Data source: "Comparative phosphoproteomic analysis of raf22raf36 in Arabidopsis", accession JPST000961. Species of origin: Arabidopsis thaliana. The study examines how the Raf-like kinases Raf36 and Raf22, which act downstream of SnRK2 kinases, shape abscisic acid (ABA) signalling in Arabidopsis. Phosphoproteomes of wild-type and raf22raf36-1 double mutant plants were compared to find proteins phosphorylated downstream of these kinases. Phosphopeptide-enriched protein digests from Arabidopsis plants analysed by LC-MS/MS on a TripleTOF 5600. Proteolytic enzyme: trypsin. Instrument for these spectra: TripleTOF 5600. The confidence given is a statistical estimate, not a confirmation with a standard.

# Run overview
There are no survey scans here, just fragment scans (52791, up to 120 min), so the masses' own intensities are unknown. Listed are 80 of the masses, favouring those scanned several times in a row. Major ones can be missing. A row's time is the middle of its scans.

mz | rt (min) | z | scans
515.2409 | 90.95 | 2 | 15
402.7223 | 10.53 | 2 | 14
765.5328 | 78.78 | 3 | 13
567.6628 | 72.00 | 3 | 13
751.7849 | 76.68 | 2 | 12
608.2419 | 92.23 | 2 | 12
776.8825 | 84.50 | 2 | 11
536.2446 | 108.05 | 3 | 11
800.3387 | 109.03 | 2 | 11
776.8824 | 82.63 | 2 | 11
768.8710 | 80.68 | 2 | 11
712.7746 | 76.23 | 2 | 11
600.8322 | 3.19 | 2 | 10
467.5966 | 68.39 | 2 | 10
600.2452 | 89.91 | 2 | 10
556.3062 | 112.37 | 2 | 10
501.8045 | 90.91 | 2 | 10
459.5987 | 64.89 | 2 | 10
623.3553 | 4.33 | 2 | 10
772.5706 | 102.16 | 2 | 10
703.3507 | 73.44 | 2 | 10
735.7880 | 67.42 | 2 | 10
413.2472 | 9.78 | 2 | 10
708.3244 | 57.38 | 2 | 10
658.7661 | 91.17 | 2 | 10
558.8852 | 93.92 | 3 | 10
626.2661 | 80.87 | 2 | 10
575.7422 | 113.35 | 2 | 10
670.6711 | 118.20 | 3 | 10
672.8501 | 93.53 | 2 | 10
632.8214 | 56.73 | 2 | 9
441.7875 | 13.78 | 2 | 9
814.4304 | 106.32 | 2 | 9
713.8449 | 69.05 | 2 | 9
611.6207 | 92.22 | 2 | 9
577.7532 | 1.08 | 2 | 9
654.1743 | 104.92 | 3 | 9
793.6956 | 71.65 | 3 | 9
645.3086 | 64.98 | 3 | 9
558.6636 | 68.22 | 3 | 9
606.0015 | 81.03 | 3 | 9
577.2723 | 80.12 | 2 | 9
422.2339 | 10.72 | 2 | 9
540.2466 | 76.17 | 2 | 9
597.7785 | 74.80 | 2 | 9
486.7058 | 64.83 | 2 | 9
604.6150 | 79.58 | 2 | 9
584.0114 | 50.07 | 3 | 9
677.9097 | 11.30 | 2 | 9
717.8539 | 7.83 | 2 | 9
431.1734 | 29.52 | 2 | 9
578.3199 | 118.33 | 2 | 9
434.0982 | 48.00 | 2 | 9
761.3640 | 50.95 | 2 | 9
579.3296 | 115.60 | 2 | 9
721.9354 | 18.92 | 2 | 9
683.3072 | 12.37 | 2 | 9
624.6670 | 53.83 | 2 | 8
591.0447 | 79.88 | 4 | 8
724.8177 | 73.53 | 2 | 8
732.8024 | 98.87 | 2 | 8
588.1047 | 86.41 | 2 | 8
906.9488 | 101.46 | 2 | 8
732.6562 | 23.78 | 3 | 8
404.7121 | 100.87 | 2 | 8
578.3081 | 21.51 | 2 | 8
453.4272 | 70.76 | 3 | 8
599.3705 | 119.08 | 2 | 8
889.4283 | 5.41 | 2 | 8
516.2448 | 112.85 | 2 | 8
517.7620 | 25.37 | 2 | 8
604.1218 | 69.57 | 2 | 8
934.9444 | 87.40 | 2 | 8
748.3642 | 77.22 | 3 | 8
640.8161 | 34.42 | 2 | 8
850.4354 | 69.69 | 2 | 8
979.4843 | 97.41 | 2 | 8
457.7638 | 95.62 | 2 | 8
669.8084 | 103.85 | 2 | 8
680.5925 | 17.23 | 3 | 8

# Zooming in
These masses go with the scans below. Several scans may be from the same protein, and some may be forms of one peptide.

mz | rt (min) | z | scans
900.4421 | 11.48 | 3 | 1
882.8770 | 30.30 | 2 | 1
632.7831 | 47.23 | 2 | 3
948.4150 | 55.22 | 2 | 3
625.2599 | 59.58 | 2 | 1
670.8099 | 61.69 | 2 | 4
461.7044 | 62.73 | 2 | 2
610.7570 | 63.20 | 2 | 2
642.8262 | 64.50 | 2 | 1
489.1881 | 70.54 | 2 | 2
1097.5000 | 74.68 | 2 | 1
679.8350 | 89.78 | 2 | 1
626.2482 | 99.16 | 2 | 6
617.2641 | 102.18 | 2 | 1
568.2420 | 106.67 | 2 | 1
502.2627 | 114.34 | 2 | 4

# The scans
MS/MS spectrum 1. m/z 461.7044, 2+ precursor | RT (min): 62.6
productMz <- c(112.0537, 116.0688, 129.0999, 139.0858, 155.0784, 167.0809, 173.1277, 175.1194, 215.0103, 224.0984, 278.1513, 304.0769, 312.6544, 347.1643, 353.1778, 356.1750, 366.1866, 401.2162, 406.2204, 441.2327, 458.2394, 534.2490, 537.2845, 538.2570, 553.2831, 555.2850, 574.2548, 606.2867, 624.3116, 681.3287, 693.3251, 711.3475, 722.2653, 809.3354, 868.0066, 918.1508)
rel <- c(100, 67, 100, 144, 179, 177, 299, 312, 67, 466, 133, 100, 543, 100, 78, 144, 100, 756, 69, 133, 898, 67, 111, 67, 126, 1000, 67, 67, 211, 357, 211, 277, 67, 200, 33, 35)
Best candidate: LSS(ph)PGPER (highly likely)
From: BEACH domain-containing protein C2 (BCHC2, F4IG73)
Assignments: 173.13 a2; 175.12 y1; 278.15 y5 2+; 312.65 y6-H3PO4 2+; 356.18 y7-H3PO4 2+; 401.22 y3; 458.24 y4; 537.28 y5-H2O; 538.26 y5-NH3; 555.29 y5; 624.31 y6-H3PO4; 711.35 y7-H3PO4

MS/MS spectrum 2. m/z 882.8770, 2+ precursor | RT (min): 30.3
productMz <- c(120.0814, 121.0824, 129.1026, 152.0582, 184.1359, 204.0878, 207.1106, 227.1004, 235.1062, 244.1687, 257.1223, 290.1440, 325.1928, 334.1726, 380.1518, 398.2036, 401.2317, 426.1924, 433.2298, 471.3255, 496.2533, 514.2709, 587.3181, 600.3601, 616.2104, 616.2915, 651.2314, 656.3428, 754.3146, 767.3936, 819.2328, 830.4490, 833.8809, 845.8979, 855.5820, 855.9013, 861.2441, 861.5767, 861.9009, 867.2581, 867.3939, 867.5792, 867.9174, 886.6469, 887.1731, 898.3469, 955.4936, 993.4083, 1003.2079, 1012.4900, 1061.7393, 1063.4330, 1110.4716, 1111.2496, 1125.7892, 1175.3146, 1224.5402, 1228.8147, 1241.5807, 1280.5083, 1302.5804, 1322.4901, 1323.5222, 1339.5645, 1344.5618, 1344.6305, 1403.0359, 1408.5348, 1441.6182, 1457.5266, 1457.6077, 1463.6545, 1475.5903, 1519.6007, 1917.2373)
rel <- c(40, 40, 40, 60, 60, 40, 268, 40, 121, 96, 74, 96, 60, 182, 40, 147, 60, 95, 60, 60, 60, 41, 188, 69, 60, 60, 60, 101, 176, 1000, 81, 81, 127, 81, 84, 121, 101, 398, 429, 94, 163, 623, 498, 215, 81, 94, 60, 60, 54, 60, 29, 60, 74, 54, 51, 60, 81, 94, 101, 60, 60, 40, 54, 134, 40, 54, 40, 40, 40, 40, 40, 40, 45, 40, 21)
Best candidate: (pyro)-QTNVDNGGEIS(ph)PTVDR (almost certain)
From: Homeobox protein HAT3.1 (HAT3.1, Q04996)
Assignments: 290.14 y2; 398.20 a4; 426.19 b4; 587.32 y5; 656.34 y6-H3PO4; 754.31 y6; 833.88 precursor-H3PO4 2+; 867.39 y7; 898.35 b9; 955.49 y9-H3PO4; 993.41 b10-H2O; 1012.49 y10-H3PO4; 1110.47 y10; 1224.54 y11; 1241.58 y12-H3PO4; 1339.56 y12; 1457.61 b14-H2O; 1475.59 b14

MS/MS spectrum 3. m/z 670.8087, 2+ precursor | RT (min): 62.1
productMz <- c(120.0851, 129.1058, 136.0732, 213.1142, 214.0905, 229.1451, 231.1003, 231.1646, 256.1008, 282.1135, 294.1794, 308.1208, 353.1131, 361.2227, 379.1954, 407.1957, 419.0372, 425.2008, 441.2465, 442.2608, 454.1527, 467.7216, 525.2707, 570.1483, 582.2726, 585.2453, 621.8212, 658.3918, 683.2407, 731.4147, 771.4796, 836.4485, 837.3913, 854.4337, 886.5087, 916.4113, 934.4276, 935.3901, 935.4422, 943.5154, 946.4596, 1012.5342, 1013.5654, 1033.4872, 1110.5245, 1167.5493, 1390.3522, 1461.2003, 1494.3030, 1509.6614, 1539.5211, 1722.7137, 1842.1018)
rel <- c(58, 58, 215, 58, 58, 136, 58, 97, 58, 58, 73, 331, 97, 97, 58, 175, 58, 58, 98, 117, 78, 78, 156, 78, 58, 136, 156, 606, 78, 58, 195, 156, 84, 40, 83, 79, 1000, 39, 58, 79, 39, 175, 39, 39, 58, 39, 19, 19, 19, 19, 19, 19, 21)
Best candidate: TES(ph)GDLPSLSVR (almost certain)
From: Uncharacterized protein (AN1_LOCUS11700, A0A654F3Y5)
Assignments: 231.10 b2; 361.22 y3; 570.15 b5; 621.82 precursor-H3PO4 2+; 658.39 y6; 683.24 b6; 771.48 y7; 886.51 y8; 943.52 y9; 1012.53 y10-H3PO4; 1110.52 y10

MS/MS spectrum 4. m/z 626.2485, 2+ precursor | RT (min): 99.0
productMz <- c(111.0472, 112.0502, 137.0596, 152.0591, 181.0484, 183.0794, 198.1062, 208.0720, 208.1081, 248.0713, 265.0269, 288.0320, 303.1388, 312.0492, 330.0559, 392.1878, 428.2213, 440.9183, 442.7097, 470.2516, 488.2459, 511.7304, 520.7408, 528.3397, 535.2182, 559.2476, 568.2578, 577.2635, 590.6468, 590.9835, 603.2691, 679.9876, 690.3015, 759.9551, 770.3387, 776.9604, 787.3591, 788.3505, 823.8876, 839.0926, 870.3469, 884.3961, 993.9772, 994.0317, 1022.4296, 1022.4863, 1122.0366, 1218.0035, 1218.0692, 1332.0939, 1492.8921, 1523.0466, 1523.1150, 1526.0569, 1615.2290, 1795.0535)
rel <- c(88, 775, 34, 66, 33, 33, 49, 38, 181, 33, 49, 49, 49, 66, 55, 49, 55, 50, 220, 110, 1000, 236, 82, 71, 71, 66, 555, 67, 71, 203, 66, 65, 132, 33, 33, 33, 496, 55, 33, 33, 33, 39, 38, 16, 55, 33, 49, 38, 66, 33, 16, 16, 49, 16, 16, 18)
Best candidate: (ac)-ASS(ph)PPSDPTDR (more likely than not); alternatively (ac)-AS(ph)SPPSDPTDR (less likely)
From: Uncharacterized protein F9D24.20 (ECAP, Q9M2K5)
Assignments (first sequence): 183.08 b2-H2O; 442.71 y8 2+; 488.25 y4; 520.74 y10-H3PO4 2+; 577.26 precursor-H3PO4 2+; 603.27 y5; 690.30 y6; 770.34 y7-NH3; 787.36 y7; 884.40 y8

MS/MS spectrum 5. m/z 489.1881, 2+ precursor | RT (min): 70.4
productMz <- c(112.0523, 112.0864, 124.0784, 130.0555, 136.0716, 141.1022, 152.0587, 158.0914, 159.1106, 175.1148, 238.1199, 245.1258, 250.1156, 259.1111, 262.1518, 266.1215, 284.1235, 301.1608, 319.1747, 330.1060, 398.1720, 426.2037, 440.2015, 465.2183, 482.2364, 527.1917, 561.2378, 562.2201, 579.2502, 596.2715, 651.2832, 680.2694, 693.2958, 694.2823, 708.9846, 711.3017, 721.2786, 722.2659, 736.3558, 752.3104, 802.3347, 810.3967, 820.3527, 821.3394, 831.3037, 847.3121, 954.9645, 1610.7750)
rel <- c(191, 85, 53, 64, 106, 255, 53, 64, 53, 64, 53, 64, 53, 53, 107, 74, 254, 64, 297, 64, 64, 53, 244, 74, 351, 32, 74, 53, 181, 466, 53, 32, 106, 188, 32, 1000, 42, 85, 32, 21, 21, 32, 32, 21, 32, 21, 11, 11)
Best candidate: S(ph)VDNYGSR (almost certain)
From: Clathrin interactor EPSIN 2 (EPSIN2, Q67YI9)
Assignments: 112.09 R-NH3 immonium; 158.09 y1-NH3; 245.13 y2-NH3; 262.15 y2; 284.12 b3-H3PO4; 301.16 y3-H2O; 319.17 y3; 398.17 b4-H3PO4; 440.20 precursor-H3PO4 2+; 465.22 y4-NH3; 482.24 y4; 561.24 b5-H3PO4; 579.25 y5-NH3; 596.27 y5; 693.30 y6-H2O; 694.28 y6-NH3; 711.30 y6

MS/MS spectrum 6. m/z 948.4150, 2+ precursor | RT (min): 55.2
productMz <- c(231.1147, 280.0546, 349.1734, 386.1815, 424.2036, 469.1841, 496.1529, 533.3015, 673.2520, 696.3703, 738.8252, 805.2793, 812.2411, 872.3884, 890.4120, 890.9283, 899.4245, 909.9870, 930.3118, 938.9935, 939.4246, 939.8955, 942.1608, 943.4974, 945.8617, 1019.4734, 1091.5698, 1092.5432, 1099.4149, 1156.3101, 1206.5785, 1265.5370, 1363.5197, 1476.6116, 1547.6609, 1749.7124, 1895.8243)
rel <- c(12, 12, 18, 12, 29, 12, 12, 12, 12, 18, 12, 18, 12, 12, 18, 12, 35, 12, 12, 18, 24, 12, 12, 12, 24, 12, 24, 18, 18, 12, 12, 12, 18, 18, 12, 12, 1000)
Best candidate: (pyro)-QRSS(ph)PADFFTYLASDK (about even); alternatively (pyro)-QRSSPADFFTY(ph)LASDK (less likely); alternatively (pyro)-QRS(ph)SPADFFTYLASDK (less likely)
From: Transcription factor bHLH128 (BHLH128, Q8H102)
Assignments (first sequence): 349.17 y3; 533.30 y5; 738.83 b12 2+; 805.28 b7; 899.42 precursor-H3PO4 2+; 939.42 precursor-H2O 2+; 939.90 precursor-NH3 2+; 1099.41 b9; 1206.58 y10; 1265.54 b11-H3PO4; 1363.52 b11; 1476.61 b12; 1547.66 b13; 1749.71 b15; 1895.82 precursor

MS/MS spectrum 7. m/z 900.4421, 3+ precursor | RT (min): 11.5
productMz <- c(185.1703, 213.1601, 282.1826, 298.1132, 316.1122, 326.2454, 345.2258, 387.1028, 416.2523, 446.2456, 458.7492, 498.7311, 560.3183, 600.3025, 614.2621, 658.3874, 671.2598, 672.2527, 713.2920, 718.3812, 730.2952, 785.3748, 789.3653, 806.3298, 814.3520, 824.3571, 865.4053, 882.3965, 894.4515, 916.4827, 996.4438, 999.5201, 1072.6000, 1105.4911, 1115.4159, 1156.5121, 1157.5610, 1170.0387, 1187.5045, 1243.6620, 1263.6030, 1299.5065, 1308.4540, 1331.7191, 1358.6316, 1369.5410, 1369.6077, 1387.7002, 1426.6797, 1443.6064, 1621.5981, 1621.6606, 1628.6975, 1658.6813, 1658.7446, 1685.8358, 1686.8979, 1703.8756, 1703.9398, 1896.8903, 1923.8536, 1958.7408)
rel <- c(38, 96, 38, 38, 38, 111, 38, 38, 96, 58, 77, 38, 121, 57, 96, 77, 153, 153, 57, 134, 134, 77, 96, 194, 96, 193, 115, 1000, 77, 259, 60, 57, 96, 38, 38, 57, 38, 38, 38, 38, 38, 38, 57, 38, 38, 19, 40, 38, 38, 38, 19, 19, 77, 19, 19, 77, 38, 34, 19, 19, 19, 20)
Best candidate: LVLFGGATALEGNSGGTGT(ph)PTSAGSAGIR (more likely than not)
From: Serine/threonine-protein phosphatase BSL2 (BSL2, Q9SJF0), if the peptide is right
Assignments: 213.16 b2; 326.25 b3; 345.23 y3; 458.75 y10 2+; 560.32 y6; 658.39 b7; 718.38 y8; 814.35 y18 2+; 894.45 precursor-H2O 3+; 916.48 y10; 999.52 y11-H3PO4; 1072.60 b11; 1105.49 y25-NH3 2+; 1243.66 b13; 1369.61 y15; 1387.70 b15; 1658.74 y19-H3PO4; 1685.84 b19-H3PO4; 1923.85 y21-NH3

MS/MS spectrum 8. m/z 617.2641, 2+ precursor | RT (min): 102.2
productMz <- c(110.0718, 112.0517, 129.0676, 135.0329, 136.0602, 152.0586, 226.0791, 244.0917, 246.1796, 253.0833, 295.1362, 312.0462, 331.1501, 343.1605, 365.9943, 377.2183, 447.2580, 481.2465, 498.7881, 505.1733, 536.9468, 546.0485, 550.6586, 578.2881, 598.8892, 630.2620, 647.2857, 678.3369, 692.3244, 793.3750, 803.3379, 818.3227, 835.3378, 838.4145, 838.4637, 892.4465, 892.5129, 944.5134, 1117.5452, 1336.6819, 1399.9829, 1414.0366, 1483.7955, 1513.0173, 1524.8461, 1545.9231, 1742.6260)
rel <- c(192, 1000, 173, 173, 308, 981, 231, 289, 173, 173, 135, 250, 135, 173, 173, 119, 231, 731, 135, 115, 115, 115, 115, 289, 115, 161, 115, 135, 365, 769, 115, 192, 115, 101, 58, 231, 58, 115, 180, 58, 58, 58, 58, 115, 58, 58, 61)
Best candidate: S(ph)SSVTNMSNVK (about even); alternatively SS(ph)SVTNMSNVK (less likely); alternatively SSS(ph)VTNMSNVK (less likely)
From: Uncharacterized protein T31B5_80 (T31B5_80, Q9LYV0)
Assignments (first sequence): 244.09 b3-H3PO4; 246.18 y2; 343.16 b4-H3PO4; 447.26 y4; 481.25 y9-H2O 2+; 578.29 y5; 692.32 y6; 793.38 y7; 892.45 y8

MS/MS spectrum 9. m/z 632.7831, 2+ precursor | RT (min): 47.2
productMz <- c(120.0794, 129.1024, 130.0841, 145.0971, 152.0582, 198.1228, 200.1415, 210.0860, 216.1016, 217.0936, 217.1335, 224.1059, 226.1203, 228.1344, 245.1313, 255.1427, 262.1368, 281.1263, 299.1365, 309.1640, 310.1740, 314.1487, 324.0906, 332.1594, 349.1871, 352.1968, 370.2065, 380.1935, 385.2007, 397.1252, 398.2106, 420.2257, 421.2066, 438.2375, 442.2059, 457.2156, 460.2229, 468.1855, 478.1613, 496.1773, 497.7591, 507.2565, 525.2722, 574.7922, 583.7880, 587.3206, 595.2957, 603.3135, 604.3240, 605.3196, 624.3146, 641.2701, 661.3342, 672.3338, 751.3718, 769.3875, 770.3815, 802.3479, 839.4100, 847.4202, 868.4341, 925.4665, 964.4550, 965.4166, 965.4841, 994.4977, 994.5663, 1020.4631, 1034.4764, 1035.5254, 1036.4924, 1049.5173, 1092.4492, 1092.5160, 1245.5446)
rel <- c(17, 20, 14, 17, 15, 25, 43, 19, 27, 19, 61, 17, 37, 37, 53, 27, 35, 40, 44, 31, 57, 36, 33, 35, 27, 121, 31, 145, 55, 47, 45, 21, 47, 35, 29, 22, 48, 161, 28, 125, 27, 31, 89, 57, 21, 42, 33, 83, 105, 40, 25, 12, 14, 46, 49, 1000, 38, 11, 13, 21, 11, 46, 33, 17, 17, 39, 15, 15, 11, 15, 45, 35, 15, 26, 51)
Best candidate: ATS(ph)GVPFSQYK (more likely than not); alternatively AT(ph)SGVPFSQYK (less likely)
From: Protein VAC14 homolog (VAC14, Q9ZU97)
Assignments (first sequence): 120.08 F immonium; 129.10 y1-H2O; 130.08 y1-NH3; 145.10 a2; 299.14 b4-H3PO4; 310.17 y2; 314.15 int PFS-H2O; 332.16 int PFS; 385.20 y6 2+; 398.21 b5-H3PO4; 420.23 y3-H2O; 421.21 y3-NH3; 438.24 y3; 468.19 a5; 478.16 b5-H2O; 496.18 b5; 497.76 y9-H3PO4 2+; 507.26 y4-H2O; 525.27 y4; 583.79 precursor-H3PO4 2+; 672.33 y5; 751.37 y6-H2O; 769.39 y6; 925.47 y8; 994.50 y9-H3PO4; 1020.46 b10-H3PO4

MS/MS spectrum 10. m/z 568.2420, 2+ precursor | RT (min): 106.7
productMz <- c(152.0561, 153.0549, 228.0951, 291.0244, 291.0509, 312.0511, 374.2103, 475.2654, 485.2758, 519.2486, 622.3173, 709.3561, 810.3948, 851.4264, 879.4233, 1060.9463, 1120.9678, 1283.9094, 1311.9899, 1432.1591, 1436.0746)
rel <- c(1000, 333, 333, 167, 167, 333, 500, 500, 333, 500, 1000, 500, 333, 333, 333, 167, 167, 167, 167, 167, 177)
Best candidate: SAS(ph)TSFTGAAR (more likely than not); alternatively S(ph)ASTSFTGAAR (less likely); alternatively SAST(ph)SFTGAAR (less likely)
From: Plant UBX domain-containing protein 5 (PUX5, Q7Y175)
Assignments (first sequence): 228.10 b3-H3PO4; 374.21 y4; 475.27 y5; 519.25 precursor-H3PO4 2+; 709.36 y7; 810.39 y8; 879.42 y9-H3PO4

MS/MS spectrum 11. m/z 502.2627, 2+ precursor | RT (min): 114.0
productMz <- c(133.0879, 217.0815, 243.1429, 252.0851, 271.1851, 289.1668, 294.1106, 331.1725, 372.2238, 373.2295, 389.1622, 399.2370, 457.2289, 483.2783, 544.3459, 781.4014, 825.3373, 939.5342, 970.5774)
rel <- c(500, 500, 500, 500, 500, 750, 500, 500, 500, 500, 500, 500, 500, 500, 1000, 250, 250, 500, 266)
Best candidate: not identified

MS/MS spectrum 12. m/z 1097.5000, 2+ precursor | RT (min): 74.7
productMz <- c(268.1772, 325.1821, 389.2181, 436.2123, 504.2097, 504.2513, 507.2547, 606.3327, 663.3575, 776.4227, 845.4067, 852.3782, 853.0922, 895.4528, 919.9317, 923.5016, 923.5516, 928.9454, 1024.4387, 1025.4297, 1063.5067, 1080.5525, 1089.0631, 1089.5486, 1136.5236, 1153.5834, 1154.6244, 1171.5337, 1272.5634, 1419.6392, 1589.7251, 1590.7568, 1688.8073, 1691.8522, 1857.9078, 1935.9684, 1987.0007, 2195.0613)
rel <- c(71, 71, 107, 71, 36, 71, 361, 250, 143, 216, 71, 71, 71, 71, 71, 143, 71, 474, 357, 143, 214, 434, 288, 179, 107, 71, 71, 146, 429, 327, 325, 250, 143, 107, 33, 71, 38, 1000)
Best candidate: no peptide assigned

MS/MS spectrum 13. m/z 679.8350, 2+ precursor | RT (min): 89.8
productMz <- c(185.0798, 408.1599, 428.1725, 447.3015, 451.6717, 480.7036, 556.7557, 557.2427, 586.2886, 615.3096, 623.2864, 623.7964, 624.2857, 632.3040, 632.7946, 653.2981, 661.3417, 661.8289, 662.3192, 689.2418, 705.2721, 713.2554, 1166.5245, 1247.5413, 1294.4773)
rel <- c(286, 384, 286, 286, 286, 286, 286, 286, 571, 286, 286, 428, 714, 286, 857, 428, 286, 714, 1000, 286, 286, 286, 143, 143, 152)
Best candidate: unassigned

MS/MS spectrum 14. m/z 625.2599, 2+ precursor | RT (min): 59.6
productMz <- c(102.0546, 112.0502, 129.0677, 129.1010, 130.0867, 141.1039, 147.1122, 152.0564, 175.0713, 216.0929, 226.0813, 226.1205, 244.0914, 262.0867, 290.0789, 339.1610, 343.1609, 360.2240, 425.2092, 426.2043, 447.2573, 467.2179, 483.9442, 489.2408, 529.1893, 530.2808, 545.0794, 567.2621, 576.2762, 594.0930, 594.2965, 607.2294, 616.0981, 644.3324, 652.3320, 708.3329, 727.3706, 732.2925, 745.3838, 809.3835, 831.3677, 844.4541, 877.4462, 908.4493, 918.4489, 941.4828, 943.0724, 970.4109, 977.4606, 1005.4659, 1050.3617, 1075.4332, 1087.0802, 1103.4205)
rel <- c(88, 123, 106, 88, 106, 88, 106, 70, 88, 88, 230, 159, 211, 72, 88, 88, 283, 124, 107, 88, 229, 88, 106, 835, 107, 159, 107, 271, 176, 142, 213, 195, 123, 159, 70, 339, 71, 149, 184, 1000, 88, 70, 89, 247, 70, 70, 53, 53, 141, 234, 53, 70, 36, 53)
Best candidate: SSS(ph)VTNM(ox)SNVK (highly likely)
From: Uncharacterized protein T31B5_80 (T31B5_80, Q9LYV0)
Assignments: 129.10 y1-H2O; 130.09 y1-NH3; 147.11 y1; 175.07 b2; 244.09 b3-H3PO4; 262.09 int NM(ox); 343.16 b4-H3PO4; 360.22 y3; 447.26 y4; 489.24 y9-H3PO4 2+; 576.28 precursor-H3PO4 2+; 594.30 y5; 644.33 y6-CH4SO; 708.33 y6; 745.38 y7-CH4SO; 809.38 y7; 844.45 y8-CH4SO; 908.45 y8; 977.46 y9-H3PO4; 1075.43 y9; 1103.42 b10

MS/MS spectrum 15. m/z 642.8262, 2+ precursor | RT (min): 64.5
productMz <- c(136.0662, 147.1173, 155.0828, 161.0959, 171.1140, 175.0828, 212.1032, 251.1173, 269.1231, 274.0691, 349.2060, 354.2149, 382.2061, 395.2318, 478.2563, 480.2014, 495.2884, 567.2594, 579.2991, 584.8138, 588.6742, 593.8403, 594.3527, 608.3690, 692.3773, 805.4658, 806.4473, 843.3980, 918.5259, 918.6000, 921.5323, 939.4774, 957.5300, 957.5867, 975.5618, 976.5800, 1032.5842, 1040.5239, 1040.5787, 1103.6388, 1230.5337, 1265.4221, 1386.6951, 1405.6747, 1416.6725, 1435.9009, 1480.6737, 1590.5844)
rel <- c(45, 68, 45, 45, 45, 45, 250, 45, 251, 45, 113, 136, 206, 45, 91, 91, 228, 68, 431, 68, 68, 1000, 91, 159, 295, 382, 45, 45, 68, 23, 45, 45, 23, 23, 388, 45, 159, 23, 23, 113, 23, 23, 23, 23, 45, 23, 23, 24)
Best candidate: T(ph)AGGLLLTETTK (almost certain)
From: 20 kDa chaperonin, chloroplastic (CPN20, O65282)
Assignments: 155.08 b2-H3PO4; 171.11 int GL; 212.10 b3-H3PO4; 269.12 b4-H3PO4; 349.21 y3; 382.21 b5-H3PO4; 478.26 y4; 495.29 b6-H3PO4; 579.30 y5; 593.84 precursor-H3PO4 2+; 608.37 b7-H3PO4; 692.38 y6; 805.47 y7; 975.56 y9; 1032.58 y10; 1040.58 b11-H3PO4; 1103.64 y11

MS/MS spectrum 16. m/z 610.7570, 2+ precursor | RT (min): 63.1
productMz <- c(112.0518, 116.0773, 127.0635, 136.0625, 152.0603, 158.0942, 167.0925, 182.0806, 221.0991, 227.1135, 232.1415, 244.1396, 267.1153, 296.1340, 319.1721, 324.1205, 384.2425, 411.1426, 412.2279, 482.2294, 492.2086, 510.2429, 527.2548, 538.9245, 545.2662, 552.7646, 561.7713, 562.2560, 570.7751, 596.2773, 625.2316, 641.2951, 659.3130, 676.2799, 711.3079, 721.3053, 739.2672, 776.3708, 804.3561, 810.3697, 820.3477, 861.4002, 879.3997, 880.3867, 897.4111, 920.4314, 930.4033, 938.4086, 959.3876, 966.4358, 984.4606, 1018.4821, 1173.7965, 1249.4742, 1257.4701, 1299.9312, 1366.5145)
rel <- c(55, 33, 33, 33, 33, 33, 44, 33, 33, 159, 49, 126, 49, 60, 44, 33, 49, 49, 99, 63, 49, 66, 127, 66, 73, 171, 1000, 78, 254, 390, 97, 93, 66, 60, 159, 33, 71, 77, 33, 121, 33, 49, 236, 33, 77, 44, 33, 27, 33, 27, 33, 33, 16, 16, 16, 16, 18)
Compared with scan 5, this peptide measures about 243.14 Da heavier. The peaks in common include scan 5's y3, y4, y5 and y6.
Best candidate: SRS(ph)VDNYGSR (almost certain)
From: Clathrin interactor EPSIN 2 (EPSIN2, Q67YI9)
Assignments: 158.09 y1-NH3; 227.11 b2-NH3; 244.14 b2; 319.17 y3; 411.14 b3; 412.23 b4-H3PO4; 482.23 y4; 492.21 int VDNY; 527.25 b5-H3PO4; 561.77 precursor-H3PO4 2+; 596.28 y5; 625.23 b5; 641.30 b6-H3PO4; 711.31 y6; 739.27 b6; 804.36 b7-H3PO4; 810.37 y7; 879.40 y8-H3PO4

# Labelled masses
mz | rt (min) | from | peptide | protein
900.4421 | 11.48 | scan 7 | LVLFGGATALEGNSGGTGT(ph)PTSAGSAGIR (uncertain) | BSL2, if the peptide is right
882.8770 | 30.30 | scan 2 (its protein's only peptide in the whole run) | (pyro)-QTNVDNGGEIS(ph)PTVDR | HAT3.1 (rests on one peptide)
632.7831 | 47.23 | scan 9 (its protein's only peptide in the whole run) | ATS(ph)GVPFSQYK (site uncertain) | VAC14 (rests on one peptide)
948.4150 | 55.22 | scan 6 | (pyro)-QRSS(ph)PADFFTYLASDK (site uncertain) | BHLH128
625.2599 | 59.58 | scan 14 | SSS(ph)VTNM(ox)SNVK | Uncharacterized protein T31B5_80 (Q9LYV0)
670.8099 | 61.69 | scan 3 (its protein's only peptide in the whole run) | TES(ph)GDLPSLSVR | Uncharacterized protein (A0A654F3Y5) (rests on one peptide)
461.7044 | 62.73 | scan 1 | LSS(ph)PGPER | BCHC2
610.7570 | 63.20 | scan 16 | SRS(ph)VDNYGSR | EPSIN2
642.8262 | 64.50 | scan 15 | T(ph)AGGLLLTETTK | CPN20
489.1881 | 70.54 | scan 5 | S(ph)VDNYGSR | EPSIN2
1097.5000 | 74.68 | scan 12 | not assigned | -
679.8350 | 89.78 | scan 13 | not assigned | -
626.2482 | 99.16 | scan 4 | (ac)-ASS(ph)PPSDPTDR (site uncertain) | ECAP
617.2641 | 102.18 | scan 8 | S(ph)SSVTNMSNVK (site uncertain) | Uncharacterized protein T31B5_80 (Q9LYV0)
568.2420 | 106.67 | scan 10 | SAS(ph)TSFTGAAR (site uncertain) | PUX5
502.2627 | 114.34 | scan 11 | not assigned | -

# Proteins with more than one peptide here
- Scans 5 and 16: 2 peptides of Clathrin interactor EPSIN 2 (EPSIN2, Q67YI9). These scans cover residues 234-243 of its 895 residues.